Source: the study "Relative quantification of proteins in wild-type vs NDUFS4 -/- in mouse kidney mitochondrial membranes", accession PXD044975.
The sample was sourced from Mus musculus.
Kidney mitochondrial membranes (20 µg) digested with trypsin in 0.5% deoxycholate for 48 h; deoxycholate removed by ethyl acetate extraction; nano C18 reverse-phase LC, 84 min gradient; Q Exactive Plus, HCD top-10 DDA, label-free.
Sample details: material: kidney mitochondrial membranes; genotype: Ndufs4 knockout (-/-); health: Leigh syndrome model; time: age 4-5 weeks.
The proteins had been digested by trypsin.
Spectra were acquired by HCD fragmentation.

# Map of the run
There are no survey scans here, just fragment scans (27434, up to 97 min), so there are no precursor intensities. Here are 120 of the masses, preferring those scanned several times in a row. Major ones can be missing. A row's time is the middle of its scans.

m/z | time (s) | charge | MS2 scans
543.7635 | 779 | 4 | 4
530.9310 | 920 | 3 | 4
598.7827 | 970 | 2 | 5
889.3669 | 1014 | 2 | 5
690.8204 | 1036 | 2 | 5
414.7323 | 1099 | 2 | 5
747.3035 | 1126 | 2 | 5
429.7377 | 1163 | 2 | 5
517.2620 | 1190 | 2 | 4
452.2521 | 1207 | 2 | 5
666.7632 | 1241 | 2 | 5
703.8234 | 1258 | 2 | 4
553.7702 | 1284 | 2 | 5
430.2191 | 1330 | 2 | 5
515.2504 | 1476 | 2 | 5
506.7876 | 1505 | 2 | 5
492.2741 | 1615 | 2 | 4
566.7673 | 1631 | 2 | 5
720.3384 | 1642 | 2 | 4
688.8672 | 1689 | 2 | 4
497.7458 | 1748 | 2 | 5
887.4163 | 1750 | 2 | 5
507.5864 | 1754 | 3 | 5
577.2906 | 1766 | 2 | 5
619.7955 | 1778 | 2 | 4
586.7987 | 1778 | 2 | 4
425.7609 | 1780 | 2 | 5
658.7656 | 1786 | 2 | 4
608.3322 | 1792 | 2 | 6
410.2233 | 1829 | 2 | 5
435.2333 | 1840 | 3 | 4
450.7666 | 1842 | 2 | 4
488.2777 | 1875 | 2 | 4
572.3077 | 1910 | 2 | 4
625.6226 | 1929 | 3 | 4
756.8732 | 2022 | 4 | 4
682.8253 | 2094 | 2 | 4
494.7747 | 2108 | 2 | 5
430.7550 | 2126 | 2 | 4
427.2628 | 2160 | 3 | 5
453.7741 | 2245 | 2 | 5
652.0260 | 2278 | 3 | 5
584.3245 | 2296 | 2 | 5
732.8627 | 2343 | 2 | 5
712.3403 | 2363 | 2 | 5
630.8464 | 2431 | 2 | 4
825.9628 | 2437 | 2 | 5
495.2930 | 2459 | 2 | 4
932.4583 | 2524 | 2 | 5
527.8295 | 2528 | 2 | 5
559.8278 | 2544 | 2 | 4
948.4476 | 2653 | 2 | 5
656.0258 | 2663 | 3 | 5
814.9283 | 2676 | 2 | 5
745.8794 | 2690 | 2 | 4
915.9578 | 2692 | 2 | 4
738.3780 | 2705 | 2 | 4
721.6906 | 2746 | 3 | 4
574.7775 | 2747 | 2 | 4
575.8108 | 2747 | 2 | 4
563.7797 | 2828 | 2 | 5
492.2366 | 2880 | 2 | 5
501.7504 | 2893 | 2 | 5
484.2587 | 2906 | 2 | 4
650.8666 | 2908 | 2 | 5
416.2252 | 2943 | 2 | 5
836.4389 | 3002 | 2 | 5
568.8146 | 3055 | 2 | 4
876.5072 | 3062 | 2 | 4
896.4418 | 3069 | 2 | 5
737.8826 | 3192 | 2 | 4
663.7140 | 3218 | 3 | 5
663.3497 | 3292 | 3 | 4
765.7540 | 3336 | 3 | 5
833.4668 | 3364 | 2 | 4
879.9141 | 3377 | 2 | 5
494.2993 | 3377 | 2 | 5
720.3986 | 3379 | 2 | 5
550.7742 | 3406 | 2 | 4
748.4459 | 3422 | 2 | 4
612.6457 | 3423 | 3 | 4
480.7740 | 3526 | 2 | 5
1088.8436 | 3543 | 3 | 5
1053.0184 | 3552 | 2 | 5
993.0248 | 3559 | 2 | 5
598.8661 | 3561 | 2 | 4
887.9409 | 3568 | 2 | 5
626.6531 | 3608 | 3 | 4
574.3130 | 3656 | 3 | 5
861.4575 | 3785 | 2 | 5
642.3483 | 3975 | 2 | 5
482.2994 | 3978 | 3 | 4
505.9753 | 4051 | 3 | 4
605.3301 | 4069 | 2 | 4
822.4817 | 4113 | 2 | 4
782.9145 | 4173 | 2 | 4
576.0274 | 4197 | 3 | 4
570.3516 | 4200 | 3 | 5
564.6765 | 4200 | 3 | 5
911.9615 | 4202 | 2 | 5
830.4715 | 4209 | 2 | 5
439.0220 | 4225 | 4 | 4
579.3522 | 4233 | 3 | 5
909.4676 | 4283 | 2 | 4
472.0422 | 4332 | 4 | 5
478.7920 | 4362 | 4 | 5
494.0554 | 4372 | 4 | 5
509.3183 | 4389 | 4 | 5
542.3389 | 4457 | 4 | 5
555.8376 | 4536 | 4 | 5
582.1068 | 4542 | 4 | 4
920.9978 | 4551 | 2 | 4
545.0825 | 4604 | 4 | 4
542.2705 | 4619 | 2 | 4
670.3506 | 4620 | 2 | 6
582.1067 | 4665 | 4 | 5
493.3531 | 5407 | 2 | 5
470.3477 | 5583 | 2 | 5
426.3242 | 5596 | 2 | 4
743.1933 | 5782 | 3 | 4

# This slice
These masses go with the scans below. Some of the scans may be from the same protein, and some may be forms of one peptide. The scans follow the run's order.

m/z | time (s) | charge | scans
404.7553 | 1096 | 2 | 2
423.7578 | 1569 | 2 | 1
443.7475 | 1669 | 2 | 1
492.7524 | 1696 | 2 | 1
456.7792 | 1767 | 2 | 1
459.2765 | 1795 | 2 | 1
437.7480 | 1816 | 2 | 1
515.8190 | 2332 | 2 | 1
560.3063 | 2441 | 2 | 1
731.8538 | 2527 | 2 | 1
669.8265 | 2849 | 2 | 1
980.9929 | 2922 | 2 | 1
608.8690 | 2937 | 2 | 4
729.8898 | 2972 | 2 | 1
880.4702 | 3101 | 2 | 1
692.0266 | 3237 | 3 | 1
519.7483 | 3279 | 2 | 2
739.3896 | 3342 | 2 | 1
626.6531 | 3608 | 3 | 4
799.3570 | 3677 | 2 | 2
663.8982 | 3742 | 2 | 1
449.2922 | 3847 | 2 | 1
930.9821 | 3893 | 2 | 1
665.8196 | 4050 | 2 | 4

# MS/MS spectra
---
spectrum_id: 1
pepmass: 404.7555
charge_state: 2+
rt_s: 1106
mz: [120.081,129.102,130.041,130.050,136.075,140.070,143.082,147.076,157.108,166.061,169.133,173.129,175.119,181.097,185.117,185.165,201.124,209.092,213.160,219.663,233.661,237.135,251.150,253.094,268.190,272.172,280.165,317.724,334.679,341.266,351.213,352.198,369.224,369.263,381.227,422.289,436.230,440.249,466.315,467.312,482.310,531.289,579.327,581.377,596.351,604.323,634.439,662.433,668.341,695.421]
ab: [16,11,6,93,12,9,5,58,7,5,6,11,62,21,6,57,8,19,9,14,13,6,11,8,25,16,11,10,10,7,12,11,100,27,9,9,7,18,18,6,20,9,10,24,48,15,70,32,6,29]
Identified fragments: y1 147.08 | y4 440.25 | y5 596.35 | y6 695.42 | b2 213.16 | b3 369.26 | b4 466.32 | b4^2 233.66 | b6 662.43 | y1-NH3 130.05 | y5-NH3 579.33 | a2 185.17 | a3 341.27 | a6 634.44 | internal-RPP 351.21
Suggested sequence: LVRPPVQ
Assignment confidence: strong

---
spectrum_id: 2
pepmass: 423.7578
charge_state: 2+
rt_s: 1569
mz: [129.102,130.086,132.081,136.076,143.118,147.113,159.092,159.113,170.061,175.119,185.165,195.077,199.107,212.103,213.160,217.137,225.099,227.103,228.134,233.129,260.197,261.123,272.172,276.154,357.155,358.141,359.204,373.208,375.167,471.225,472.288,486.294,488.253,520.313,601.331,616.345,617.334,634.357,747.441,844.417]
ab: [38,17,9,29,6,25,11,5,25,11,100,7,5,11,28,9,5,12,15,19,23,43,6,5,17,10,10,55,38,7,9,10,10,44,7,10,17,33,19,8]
Identified fragments: y1 147.11 | y2 260.20 | y4 520.31 | y5 634.36 | y6 747.44 | b2 213.16 | y1-H2O 129.10 | y1-NH3 130.09 | y5-NH3 617.33 | a2 185.17 | internal-NP 212.10 | internal-LN 228.13 | internal-PY-CO 233.13 | internal-PY 261.12 | internal-NPY 375.17 | internal-LNPY 488.25 | Y immonium 136.08
Suggested sequence: VLNPYIK
Assignment confidence: very strong

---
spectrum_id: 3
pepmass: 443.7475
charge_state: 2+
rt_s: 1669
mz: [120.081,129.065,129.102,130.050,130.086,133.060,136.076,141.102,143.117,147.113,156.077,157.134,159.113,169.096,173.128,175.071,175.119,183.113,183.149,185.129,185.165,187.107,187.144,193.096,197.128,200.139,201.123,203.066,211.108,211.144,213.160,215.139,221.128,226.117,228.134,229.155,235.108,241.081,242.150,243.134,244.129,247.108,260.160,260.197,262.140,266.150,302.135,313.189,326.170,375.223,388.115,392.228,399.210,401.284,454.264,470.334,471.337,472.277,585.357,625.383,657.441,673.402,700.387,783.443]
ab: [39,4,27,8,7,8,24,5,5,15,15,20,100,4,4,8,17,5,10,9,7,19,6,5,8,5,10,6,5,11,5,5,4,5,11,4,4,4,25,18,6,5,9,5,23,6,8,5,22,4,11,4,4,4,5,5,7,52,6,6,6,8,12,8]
Identified fragments: y1 147.11 | y2 262.14 | y3 375.22 | y4 472.28 | y5 585.36 | b3 302.14 | y1-H2O 129.10 | y1-NH3 130.09 | y2-H2O 244.13 | y4-H2O 454.26
Suggested sequence: TAELPLDK
Assignment confidence: very strong

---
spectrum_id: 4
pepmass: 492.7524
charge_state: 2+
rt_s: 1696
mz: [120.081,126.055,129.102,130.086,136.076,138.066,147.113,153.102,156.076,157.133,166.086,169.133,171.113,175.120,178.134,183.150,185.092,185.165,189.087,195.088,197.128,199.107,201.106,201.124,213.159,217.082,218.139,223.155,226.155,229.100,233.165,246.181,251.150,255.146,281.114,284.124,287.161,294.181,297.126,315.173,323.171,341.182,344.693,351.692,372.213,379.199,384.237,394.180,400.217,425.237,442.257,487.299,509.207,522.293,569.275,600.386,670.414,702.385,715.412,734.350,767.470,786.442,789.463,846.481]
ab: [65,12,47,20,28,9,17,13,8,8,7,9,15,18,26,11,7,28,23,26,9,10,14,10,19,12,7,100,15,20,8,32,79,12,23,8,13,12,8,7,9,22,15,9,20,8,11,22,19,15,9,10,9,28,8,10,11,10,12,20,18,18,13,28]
Identified fragments: y1 166.09 | y2 297.13 | y3 394.18 | y4 509.21 | y6 734.35 | b2 251.15 | b6^2 344.69 | b5-H2O^2 287.16 | a2 223.16 | internal-PKD 341.18 | internal-PKDPM 569.28 | F immonium 120.08
Suggested sequence: HLPKDPMF
Assignment confidence: strong

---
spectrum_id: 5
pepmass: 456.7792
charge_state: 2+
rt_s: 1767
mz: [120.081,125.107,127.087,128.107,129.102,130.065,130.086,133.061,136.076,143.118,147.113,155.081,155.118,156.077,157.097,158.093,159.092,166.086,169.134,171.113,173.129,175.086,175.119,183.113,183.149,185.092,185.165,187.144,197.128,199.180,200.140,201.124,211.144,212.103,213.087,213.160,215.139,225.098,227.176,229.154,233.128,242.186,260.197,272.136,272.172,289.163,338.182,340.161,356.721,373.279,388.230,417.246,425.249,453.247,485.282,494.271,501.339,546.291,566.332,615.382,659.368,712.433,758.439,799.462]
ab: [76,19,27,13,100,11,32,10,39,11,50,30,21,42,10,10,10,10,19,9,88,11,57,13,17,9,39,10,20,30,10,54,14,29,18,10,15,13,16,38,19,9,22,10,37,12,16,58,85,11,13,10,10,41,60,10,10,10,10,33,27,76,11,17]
Identified fragments: y1 147.11 | y2 260.20 | y3 373.28 | y4 501.34 | y5 615.38 | y6 712.43 | y6^2 356.72 | y7 799.46 | b2 201.12 | y1-H2O 129.10 | y1-NH3 130.09 | y2-H2O 242.19 | b2-H2O 183.11 | a2 173.13 | internal-PNQ 340.16 | internal-PNQI 453.25 | internal-PNQIL 566.33
Suggested sequence: LSPNQILK
Assignment confidence: very strong

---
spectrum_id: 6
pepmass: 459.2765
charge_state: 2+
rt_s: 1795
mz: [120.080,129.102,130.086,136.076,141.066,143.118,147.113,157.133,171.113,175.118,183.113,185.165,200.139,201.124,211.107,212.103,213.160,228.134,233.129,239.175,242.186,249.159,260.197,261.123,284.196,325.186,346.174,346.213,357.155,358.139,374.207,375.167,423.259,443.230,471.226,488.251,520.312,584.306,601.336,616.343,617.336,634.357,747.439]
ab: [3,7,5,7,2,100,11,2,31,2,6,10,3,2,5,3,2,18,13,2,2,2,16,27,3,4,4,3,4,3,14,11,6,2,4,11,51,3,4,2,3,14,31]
Compared with scan 2, the neutral mass is about 71.04 Da heavier. The peaks in common include scan 2's y1, y2, y4, y5 and y6. Moved by the same mass: that scan's b2 to 284.20 (b3 here).
Identified fragments: y1 147.11 | y2 260.20 | y3 423.26 | y4 520.31 | y5 634.36 | y6 747.44 | b2 171.11 | b3 284.20 | y1-H2O 129.10 | y1-NH3 130.09 | y2-H2O 242.19 | a2 143.12 | internal-VL-CO 185.17 | internal-LN-CO 200.14 | internal-NP 212.10 | internal-VL 213.16 | internal-LN 228.13 | internal-PY-CO 233.13 | internal-PY 261.12 | internal-LNP 325.19 | internal-PYI 374.21 | internal-NPY 375.17 | internal-LNPY 488.25 | Y immonium 136.08
Suggested sequence: AVLNPYIK
Assignment confidence: very strong

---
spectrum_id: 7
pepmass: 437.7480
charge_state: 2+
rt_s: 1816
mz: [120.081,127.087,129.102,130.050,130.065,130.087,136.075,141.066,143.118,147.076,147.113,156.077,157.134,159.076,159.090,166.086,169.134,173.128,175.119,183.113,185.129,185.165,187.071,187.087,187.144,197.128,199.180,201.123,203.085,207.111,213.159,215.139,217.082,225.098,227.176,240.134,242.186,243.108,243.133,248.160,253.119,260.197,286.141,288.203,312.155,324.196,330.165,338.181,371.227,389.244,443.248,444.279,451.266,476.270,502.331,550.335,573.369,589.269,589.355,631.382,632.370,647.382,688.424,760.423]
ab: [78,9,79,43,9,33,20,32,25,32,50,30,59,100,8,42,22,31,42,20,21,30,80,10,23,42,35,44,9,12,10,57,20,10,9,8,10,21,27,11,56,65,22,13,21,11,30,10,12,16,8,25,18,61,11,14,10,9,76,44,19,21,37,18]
Identified fragments: y1 147.11 | y2 260.20 | y3 389.24 | y4 476.27 | y5 589.36 | y6 688.42 | b2 187.07 | b3 286.14 | y1-H2O 129.10 | y1-NH3 130.09 | y2-H2O 242.19 | y3-H2O 371.23 | a2 159.08 | internal-LSE-H2O 312.16 | internal-LSE 330.17 | internal-LSEL 443.25
Suggested sequence: DAVLSELK
Assignment confidence: very strong

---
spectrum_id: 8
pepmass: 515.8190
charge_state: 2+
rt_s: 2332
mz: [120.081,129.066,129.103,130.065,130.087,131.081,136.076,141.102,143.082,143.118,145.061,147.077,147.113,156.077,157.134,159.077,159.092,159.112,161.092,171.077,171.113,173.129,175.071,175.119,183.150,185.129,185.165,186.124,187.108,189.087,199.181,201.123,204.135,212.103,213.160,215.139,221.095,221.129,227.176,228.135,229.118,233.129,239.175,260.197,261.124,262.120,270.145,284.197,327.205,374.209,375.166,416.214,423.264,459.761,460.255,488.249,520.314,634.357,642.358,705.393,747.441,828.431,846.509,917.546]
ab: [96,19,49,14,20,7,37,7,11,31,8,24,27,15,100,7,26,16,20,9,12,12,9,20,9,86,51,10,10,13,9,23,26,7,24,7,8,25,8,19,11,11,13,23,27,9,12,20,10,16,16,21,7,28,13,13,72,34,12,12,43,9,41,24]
Compared with scan 6, this peptide measures about 113.08 Da heavier. Shared peaks include scan 6's y1, y2, y3, y4, y5 and y6. Moved by the same mass: scan 6's b2 to 284.20 (b3 here).
Identified fragments: y1 147.11 | y2 260.20 | y3 423.26 | y4 520.31 | y5 634.36 | y6 747.44 | y7 846.51 | y8 917.55 | b2 185.13 | b3 284.20 | y1-H2O 129.10 | y1-NH3 130.09 | a2 157.13 | internal-VLN 327.21 | internal-PYI 374.21 | internal-NPY 375.17 | internal-LNPY 488.25 | Y immonium 136.08
Suggested sequence: LAVLNPYIK
Assignment confidence: very strong

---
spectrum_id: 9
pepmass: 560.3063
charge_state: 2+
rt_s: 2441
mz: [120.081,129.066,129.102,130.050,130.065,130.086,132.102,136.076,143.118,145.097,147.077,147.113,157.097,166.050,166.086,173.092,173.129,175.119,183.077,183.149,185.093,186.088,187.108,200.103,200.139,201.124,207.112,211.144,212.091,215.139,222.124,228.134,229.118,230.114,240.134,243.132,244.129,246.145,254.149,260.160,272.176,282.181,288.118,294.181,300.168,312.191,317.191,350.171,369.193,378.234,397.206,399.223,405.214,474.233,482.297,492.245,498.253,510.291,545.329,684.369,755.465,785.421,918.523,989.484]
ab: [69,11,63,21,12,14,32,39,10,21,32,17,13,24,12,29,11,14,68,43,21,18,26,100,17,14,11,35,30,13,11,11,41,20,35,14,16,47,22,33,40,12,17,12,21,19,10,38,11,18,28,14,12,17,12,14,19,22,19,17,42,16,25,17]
Identified fragments: y1 132.10 | y2 246.15 | b3 405.21 | b4 492.25 | y2-H2O 228.13 | y2-NH3 229.12 | b2-H2O 240.13 | b4-H2O 474.23 | b6-H2O 684.37 | b7-H2O 785.42 | F immonium 120.08
Suggested sequence: EKFSPLTANL
Assignment confidence: moderate

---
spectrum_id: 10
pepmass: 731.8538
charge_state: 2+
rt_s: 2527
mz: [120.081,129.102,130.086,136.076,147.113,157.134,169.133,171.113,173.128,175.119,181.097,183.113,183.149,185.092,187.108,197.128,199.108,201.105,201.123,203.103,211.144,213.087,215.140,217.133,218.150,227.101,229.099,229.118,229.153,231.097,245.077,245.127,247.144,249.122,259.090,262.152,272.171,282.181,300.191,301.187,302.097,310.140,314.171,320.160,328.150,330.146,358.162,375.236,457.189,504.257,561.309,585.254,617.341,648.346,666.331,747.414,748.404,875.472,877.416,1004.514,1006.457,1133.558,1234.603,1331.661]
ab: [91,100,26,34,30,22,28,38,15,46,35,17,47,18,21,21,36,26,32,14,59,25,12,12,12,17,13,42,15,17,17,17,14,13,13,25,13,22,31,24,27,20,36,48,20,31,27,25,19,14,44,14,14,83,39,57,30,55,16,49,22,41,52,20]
Identified fragments: y1 175.12 | y2 262.15 | y3 375.24 | y4 561.31 | y5 648.35 | y6 747.41 | y7 875.47 | y8 1004.51 | y9 1133.56 | y10 1234.60 | y11 1331.66 | y11^2 666.33 | b2 229.10 | b3 330.15 | y2-NH3 245.13 | a2 201.11 | internal-PTE-H2O 310.14 | internal-PTE 328.15 | internal-PTEE 457.19 | internal-PTEEQ 585.25
Suggested sequence: MPTEEQVSWLSR
Assignment confidence: very strong

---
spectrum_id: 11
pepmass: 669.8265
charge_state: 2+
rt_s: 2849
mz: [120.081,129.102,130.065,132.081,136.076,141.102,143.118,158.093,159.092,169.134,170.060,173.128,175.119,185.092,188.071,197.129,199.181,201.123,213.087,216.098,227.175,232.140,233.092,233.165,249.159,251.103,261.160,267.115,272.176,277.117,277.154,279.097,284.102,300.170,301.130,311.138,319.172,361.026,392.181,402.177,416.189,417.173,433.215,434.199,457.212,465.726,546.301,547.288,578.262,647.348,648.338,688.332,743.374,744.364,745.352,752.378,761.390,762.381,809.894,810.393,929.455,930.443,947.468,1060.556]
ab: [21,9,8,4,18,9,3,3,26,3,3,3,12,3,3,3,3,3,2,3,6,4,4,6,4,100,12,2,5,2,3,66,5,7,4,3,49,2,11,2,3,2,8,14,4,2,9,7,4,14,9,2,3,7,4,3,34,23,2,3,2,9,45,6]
Identified fragments: y1 175.12 | y2 232.14 | y3 319.17 | y4 433.22 | y5 546.30 | y6 647.35 | y7 761.39 | y8 947.47 | y9 1060.56 | b2 279.10 | b3 392.18 | b4 578.26 | y1-NH3 158.09 | y4-NH3 416.19 | y7-H2O 743.37 | y7-NH3 744.36 | y8-H2O 929.46 | y8-NH3 930.44 | y8-NH3^2 465.73 | a2 251.10 | internal-NT 216.10 | internal-YI-CO 249.16 | internal-IW-CO 272.18 | internal-YI 277.15 | internal-IW 300.17 | internal-WN 301.13 | internal-WNT 402.18 | Y immonium 136.08 | W immonium 159.09
Suggested sequence: DYIWNTLNSGR
Assignment confidence: very strong

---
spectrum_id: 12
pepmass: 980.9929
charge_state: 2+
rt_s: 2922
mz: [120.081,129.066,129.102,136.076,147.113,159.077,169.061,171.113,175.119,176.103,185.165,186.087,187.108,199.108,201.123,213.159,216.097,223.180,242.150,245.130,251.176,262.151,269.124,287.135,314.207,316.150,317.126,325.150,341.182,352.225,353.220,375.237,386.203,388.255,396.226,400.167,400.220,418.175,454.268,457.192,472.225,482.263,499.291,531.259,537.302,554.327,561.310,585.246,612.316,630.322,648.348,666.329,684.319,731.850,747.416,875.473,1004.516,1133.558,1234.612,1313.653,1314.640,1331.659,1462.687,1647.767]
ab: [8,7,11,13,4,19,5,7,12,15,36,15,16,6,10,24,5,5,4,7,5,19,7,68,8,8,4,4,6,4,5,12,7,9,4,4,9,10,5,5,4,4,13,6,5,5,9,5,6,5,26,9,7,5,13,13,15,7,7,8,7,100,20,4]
Against scan 10, this peptide measures about 498.28 Da heavier. The peaks in common include scan 10's y5, y6, y7, y8, y9, y10, y11 and y11^2.
Identified fragments: y1 175.12 | y2 262.15 | y3 375.24 | y4 561.31 | y5 648.35 | y6 747.42 | y7 875.47 | y8 1004.52 | y9 1133.56 | y10 1234.61 | y11 1331.66 | y11^2 666.33 | y12 1462.69 | y12^2 731.85 | y14 1647.77 | b2 213.16 | b3 314.21 | b5 499.29 | b6 630.32 | b12 1313.65 | y11-NH3 1314.64 | b4-H2O 353.22 | b5-NH3 482.26 | b6-H2O 612.32 | a2 185.17 | internal-TG 159.08 | internal-PT-CO 171.11 | internal-GQ 186.09 | internal-VS 187.11 | internal-PT 199.11 | internal-VT 201.12 | internal-TGQ-H2O 269.12 | internal-TGQ 287.14 | internal-GQM 317.13 | internal-VTGQ 386.20 | internal-TGQM 418.18 | internal-PTEE 457.19 | internal-PTEEQV 684.32
Suggested sequence: LVTGQMPTEEQVSWLSR
Assignment confidence: very strong

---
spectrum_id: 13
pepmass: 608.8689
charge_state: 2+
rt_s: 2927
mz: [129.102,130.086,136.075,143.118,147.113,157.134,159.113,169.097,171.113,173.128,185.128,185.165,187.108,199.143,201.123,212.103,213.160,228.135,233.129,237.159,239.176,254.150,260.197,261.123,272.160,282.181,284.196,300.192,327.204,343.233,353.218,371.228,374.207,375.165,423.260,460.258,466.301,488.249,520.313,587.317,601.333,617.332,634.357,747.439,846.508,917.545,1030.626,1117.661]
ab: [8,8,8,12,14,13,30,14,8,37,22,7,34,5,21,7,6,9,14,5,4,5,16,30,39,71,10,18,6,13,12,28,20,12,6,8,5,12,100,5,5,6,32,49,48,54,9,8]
Relative to scan 8, this peptide measures about 186.10 Da heavier. Shared peaks include that scan's y1, y2, y3, y4, y5, y6, y7 and y8. Shifted by that mass: that scan's b2 to 371.23 (b4 here).
Identified fragments: y1 147.11 | y2 260.20 | y3 423.26 | y4 520.31 | y5 634.36 | y6 747.44 | y7 846.51 | y8 917.55 | y9 1030.63 | y10 1117.66 | b2 187.11 | b3 300.19 | b4 371.23 | y1-H2O 129.10 | y1-NH3 130.09 | y5-NH3 617.33 | b2-H2O 169.10 | b3-H2O 282.18 | b4-H2O 353.22 | a2 159.11 | a4 343.23 | internal-AV-CO 143.12 | internal-LA-CO 157.13 | internal-AV 171.11 | internal-SL-CO 173.13 | internal-LA 185.13 | internal-VL-CO 185.17 | internal-SL 201.12 | internal-NP 212.10 | internal-VL 213.16 | internal-LN 228.14 | internal-PY-CO 233.13 | internal-SLA-H2O 254.15 | internal-PY 261.12 | internal-SLA 272.16 | internal-LAV 284.20 | internal-VLN 327.20 | internal-PYI 374.21 | internal-NPY 375.17 | internal-LNPY 488.25 | Y immonium 136.08
Suggested sequence: VSLAVLNPYIK
Assignment confidence: very strong

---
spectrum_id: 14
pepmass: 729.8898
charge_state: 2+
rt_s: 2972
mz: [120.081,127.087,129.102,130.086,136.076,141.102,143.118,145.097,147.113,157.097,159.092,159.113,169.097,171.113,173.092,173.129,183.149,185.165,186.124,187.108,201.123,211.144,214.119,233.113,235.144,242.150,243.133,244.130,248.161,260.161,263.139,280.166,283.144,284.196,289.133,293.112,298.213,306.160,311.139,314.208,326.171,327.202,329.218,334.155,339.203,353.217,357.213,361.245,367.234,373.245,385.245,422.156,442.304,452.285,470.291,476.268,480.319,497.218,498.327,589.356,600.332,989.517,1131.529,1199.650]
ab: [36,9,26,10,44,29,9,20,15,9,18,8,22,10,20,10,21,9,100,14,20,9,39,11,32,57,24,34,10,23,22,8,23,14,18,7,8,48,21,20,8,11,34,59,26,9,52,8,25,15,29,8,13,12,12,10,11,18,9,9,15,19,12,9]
Against scan 7, the neutral mass is about 584.28 Da heavier. Recurring here: scan 7's y1, y4 and y5.
Identified fragments: y1 147.11 | y4 476.27 | y5 589.36 | y9 989.52 | y11 1199.65 | y11^2 600.33 | b2 173.09 | y1-H2O 129.10 | y1-NH3 130.09 | a2 145.10
Suggested sequence: TASPLDDAVLSELK
Assignment confidence: strong

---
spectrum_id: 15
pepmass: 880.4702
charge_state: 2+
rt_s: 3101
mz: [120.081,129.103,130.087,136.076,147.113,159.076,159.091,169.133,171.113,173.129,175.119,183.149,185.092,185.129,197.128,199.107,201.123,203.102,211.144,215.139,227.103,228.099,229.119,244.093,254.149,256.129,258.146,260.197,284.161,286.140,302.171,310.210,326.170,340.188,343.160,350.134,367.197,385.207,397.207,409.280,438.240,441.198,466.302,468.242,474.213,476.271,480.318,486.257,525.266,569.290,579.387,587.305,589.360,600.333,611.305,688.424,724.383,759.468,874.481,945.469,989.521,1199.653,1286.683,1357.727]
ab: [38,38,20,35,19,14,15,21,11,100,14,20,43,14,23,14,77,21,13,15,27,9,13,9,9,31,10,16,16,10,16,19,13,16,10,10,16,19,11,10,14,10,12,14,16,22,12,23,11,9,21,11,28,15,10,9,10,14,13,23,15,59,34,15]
Against scan 14, this peptide measures about 301.16 Da heavier. The peaks in common include that scan's y1, y4, y5, y9, y11 and y11^2.
Identified fragments: y1 147.11 | y2 260.20 | y4 476.27 | y5 589.36 | y6 688.42 | y7 759.47 | y8 874.48 | y9 989.52 | y11 1199.65 | y11^2 600.33 | y12 1286.68 | y13 1357.73 | b2 201.12 | b3 302.17 | y1-H2O 129.10 | y1-NH3 130.09 | y9-H2O^2 486.26 | b3-H2O 284.16 | b4-H2O 385.21 | a2 173.13 | internal-AS 159.08 | internal-AV 171.11 | internal-PL-CO 183.15 | internal-SP 185.09 | internal-TT 203.10 | internal-PL 211.14 | internal-LD 229.12 | internal-ASP 256.13 | internal-DAV 286.14 | internal-PLD 326.17 | internal-PLDD 441.20 | internal-PLDDAV 611.31
Suggested sequence: TVTTASPLDDAVLSELK
Assignment confidence: very strong

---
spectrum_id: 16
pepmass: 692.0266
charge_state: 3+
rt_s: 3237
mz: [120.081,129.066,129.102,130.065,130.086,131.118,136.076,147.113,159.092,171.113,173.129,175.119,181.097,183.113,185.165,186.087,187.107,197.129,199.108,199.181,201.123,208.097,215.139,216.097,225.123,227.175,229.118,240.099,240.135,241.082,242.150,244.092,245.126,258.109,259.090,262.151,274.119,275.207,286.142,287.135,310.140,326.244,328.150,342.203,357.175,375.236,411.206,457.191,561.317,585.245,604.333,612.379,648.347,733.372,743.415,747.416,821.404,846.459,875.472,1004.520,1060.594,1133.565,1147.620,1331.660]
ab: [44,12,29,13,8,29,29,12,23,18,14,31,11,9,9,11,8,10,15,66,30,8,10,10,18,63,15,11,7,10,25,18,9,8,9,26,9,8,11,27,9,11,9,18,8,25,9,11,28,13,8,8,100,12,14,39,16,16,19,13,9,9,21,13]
Compared with scan 12, the neutral mass is about 113.09 Da heavier. Shared peaks include scan 12's y3, y4, y5, y6, y7, y8, y9 and y11. Shifted by that mass: that scan's b2 to 326.24 (b3 here), b6 to 743.42 (b7 here).
Identified fragments: y1 175.12 | y2 262.15 | y3 375.24 | y4 561.32 | y5 648.35 | y6 747.42 | y7 875.47 | y8 1004.52 | y9 1133.57 | y11 1331.66 | b2 227.18 | b3 326.24 | b7 743.42 | y2-NH3 245.13 | a2 199.18 | internal-PT-CO 171.11 | internal-VT-CO 173.13 | internal-PT-H2O 181.10 | internal-VT-H2O 183.11 | internal-GQ 186.09 | internal-VS 187.11 | internal-PT 199.11 | internal-VT 201.12 | internal-EQ-H2O 240.10 | internal-EE-H2O 241.08 | internal-EQ 258.11 | internal-EE 259.09 | internal-SW 274.12 | internal-TGQ 287.14 | internal-PTE-H2O 310.14 | internal-PTE 328.15 | internal-EQV 357.18 | internal-PTEE 457.19 | W immonium 159.09
Suggested sequence: LLVTGQMPTEEQVSWLSR
Assignment confidence: very strong

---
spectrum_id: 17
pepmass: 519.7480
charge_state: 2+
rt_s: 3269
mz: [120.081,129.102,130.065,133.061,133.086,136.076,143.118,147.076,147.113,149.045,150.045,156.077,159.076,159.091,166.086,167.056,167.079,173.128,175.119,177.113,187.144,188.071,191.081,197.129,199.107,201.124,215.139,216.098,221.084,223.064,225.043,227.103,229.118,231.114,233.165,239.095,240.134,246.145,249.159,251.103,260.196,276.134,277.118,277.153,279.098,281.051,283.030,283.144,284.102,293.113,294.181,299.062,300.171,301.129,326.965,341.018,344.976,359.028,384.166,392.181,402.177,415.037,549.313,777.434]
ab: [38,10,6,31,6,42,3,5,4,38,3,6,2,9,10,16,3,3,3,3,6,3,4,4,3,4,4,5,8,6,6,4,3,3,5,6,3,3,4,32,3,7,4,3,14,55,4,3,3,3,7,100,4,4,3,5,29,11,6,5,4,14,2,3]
Identified fragments: no assignments
Suggested sequence: unknown

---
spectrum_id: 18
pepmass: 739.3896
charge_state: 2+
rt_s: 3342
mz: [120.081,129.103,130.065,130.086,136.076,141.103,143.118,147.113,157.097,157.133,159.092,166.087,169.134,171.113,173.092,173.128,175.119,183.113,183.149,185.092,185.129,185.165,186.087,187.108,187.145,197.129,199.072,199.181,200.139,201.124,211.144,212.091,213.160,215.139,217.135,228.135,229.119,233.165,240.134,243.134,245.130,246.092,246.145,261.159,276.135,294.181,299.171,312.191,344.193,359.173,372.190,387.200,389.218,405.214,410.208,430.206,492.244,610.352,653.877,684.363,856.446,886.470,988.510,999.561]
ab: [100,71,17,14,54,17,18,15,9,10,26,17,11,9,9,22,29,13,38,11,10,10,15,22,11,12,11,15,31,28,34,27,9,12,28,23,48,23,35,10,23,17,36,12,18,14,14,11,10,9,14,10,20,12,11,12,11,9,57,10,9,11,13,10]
Identified fragments: y2 246.15 | b3 405.21 | b4 492.24 | b9 988.51 | y2-H2O 228.14 | y2-NH3 229.12 | y3-H2O 359.17 | b2-H2O 240.13 | b3-H2O 387.20 | b6-H2O 684.36 | b8-H2O 856.45 | internal-PLT-H2O 294.18 | internal-ANL 299.17 | internal-PLT 312.19 | internal-PLTANL 610.35 | F immonium 120.08
Suggested sequence: EKFSPLTANLMNL
Assignment confidence: moderate

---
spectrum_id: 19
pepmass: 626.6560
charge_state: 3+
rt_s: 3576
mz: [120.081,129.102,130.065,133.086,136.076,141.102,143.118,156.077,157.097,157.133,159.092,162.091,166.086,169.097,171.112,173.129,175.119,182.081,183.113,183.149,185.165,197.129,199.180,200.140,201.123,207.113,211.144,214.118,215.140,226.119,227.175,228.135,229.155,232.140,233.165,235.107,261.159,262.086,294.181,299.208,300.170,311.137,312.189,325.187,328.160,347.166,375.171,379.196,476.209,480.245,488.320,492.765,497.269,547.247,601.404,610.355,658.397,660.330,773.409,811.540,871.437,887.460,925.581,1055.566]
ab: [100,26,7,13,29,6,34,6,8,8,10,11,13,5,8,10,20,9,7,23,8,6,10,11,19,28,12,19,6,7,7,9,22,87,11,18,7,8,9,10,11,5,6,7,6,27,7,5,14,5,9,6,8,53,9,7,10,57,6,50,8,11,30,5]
Identified fragments: y1 175.12 | y2 232.14 | y3 347.17 | y4 476.21 | y5 547.25 | y6 660.33 | y7 773.41 | y8 887.46 | b2 235.11 | a2 207.11 | internal-PL-CO 183.15 | internal-LT-H2O 197.13 | internal-LL-CO 199.18 | internal-NL-CO 200.14 | internal-PL 211.14 | internal-LT 215.14 | internal-LL 227.18 | internal-NL 228.14 | internal-M[Oxidation]N 262.09 | internal-PLT-H2O 294.18 | internal-PLT 312.19 | internal-NLM[Oxidation] 375.17 | internal-PLTAN 497.27 | internal-PLTANL 610.36 | F immonium 120.08
Suggested sequence: FSPLTANLM[Oxidation]NLLAEN[Deamidated]GR
Assignment confidence: strong

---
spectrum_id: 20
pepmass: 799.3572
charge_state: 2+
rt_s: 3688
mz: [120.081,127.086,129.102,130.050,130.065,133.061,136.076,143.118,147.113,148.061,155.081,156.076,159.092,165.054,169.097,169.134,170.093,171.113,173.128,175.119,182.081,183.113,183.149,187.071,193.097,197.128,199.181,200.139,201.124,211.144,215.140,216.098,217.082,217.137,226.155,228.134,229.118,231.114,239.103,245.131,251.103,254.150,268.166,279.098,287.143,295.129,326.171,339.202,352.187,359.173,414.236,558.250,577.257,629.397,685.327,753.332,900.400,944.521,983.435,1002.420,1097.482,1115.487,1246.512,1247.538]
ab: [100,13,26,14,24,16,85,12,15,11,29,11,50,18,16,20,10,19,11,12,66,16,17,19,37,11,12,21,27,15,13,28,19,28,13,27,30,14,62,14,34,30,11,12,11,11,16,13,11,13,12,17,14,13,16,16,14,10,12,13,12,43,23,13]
Identified fragments: y1 182.08 | y2 239.10 | y3 352.19 | b2 229.12 | b6 753.33 | b7 900.40 | b9 1115.49 | b9^2 558.25 | b8-H2O 983.44 | b9-H2O 1097.48 | a2 201.12 | internal-LG-CO 143.12 | internal-LG 171.11 | internal-TN 216.10 | internal-ML-CO 217.14 | internal-ML 245.13 | internal-NML 359.17 | F immonium 120.08 | Y immonium 136.08 | W immonium 159.09
Suggested sequence: LDWSHNFTNMLGY
Assignment confidence: very strong

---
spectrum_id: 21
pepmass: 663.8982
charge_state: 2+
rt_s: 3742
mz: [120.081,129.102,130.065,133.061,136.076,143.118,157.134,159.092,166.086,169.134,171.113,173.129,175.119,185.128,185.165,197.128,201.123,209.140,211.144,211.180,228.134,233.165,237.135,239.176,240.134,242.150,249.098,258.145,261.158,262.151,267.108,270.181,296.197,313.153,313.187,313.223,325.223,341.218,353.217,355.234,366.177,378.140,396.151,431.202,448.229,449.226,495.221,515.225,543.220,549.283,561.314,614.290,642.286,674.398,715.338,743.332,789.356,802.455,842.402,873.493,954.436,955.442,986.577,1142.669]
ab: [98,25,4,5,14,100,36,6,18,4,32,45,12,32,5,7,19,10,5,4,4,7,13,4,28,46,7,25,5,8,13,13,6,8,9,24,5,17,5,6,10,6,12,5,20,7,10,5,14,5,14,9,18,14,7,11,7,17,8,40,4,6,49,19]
Identified fragments: y1 175.12 | y2 262.15 | y3 448.23 | y4 561.31 | y5 674.40 | y6 802.46 | y7 873.49 | y8 986.58 | y10 1142.67 | b2 185.13 | b3 242.15 | b4 341.22 | y3-NH3 431.20 | a2 157.13 | a4 313.22 | internal-LGV 270.18 | internal-LAQ 313.19 | internal-QLI 355.23 | W immonium 159.09
Suggested sequence: ALGVLAQLIWSR
Assignment confidence: very strong

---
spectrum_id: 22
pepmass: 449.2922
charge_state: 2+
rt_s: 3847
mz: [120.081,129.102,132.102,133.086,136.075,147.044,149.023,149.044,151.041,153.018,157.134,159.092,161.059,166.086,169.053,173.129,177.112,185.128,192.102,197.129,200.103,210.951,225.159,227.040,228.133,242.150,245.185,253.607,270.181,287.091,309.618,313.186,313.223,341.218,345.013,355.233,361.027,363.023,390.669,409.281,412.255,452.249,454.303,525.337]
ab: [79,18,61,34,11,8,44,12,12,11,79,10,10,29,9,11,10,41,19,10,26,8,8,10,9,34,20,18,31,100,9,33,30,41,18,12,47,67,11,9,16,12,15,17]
Relative to scan 21, this peptide measures about 429.21 Da lighter. Shared peaks include scan 21's b2, b3 and b4. Moved by the same mass: scan 21's y4 to 132.10 (y1 here), y5 to 245.19 (y2 here).
Identified fragments: y1 132.10 | y2 245.19 | b2 185.13 | b3 242.15 | b4 341.22 | b5 454.30 | b6 525.34 | y3-H2O 355.23 | a2 157.13 | a4 313.22 | internal-LGV 270.18 | internal-LAQ 313.19 | internal-VLAQ 412.26
Suggested sequence: ALGVLAQLI
Assignment confidence: very strong

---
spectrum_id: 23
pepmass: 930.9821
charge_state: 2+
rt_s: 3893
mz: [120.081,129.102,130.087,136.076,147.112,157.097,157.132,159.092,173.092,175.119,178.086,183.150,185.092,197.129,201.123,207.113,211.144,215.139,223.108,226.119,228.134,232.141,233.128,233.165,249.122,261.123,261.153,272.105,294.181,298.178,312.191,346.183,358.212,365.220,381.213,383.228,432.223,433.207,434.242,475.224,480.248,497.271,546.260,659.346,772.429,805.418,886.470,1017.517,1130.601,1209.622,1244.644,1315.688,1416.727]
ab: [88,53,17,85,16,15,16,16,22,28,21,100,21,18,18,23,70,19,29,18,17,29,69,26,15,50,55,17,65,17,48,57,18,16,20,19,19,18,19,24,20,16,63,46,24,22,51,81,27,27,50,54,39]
Identified fragments: y1 175.12 | y2 232.14 | y3 346.18 | y4 475.22 | y5 546.26 | y6 659.35 | y7 772.43 | y8 886.47 | y9 1017.52 | y10 1130.60 | y11 1244.64 | y13 1416.73 | b12 1315.69 | y15-NH3^2 805.42 | a2 207.11 | internal-PLT-H2O 294.18 | internal-SPL 298.18 | internal-PLT 312.19 | internal-PLTA 383.23 | internal-PLTAN 497.27 | F immonium 120.08
Suggested sequence: FSPLTANLMNLLAENGR
Assignment confidence: very strong

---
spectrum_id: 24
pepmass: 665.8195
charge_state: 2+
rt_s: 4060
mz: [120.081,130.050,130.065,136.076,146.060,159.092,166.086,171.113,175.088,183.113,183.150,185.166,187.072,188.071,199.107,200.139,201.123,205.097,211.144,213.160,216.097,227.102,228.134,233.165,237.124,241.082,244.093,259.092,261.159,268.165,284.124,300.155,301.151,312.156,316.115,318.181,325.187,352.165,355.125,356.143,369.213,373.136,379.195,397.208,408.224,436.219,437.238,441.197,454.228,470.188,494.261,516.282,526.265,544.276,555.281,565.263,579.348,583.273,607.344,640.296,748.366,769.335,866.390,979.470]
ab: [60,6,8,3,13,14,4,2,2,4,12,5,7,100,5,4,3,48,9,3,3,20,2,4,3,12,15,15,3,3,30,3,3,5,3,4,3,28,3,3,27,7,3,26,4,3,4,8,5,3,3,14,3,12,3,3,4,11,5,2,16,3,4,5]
Identified fragments: y1 205.10 | y2 352.17 | y6 748.37 | b3 244.09 | b4 373.14 | b5 470.19 | b6 583.27 | b9 866.39 | b10 979.47 | b4-H2O 355.13 | b6-H2O 565.26 | a3 216.10 | a6 555.28 | internal-PEG 284.12 | internal-EGL 300.16 | internal-GEE 316.12 | internal-GLF 318.18 | internal-EEP 356.14 | internal-LPEG 397.21 | internal-EPLP 437.24 | internal-PLPEG 494.26 | internal-PEGLF 544.28 | internal-PLPEGL 607.34 | F immonium 120.08 | W immonium 159.09
Suggested sequence: GGEEPLPEGLFW
Assignment confidence: very strong

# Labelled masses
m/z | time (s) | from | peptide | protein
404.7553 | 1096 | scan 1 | LVRPPVQ | Atp5po
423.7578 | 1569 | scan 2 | VLNPYIK | Atp5po
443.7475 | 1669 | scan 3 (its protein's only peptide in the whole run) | TAELPLDK | Mtf2 (rests on one peptide)
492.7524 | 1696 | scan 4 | HLPKDPMF | Cs
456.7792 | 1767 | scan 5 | LSPNQILK | Atp5po
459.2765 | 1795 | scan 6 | AVLNPYIK | Atp5po
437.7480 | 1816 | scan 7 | DAVLSELK | Atp5po
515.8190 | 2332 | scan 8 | LAVLNPYIK | Atp5po
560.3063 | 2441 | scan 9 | EKFSPLTANL (uncertain) | Atp5po, if the peptide is right
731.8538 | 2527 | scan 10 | MPTEEQVSWLSR | Cs
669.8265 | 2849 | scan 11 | DYIWNTLNSGR | Cs
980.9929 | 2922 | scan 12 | LVTGQMPTEEQVSWLSR | Cs
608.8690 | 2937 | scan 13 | VSLAVLNPYIK | Atp5po
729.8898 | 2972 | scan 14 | TASPLDDAVLSELK | Atp5po
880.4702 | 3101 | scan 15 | TVTTASPLDDAVLSELK | Atp5po
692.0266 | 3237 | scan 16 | LLVTGQMPTEEQVSWLSR | Cs
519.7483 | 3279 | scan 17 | not assigned | -
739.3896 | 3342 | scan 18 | EKFSPLTANLMNL (uncertain) | Atp5po, if the peptide is right
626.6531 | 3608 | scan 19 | FSPLTANLM[Oxidation]NLLAEN[Deamidated]GR | Atp5po
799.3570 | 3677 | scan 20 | LDWSHNFTNMLGY | Cs
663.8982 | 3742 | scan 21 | ALGVLAQLIWSR | Cs
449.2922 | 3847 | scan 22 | ALGVLAQLI | Cs
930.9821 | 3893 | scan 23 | FSPLTANLMNLLAENGR | Atp5po
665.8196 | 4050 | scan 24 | GGEEPLPEGLFW | Cs

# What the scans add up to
- Scans 1, 2, 5, 6, 7, 8, 13, 14, 15, 19 and 23: 10 peptides of ATP synthase peripheral stalk subunit OSCP, mitochondrial (Atp5po, Q9DB20). These scans cover residues 27-33, 74-84, 101-117, 142-158 and 165-172 of its 213 residues. Scans 9 and 18 may belong here too.
- Scans 4, 10, 11, 12, 16, 20, 21, 22 and 24: 9 peptides of Citrate synthase, mitochondrial (Cs, Q9CZU6). These scans cover residues 110-139, 234-246, 330-340, 367-374 and 429-440 of its 464 residues.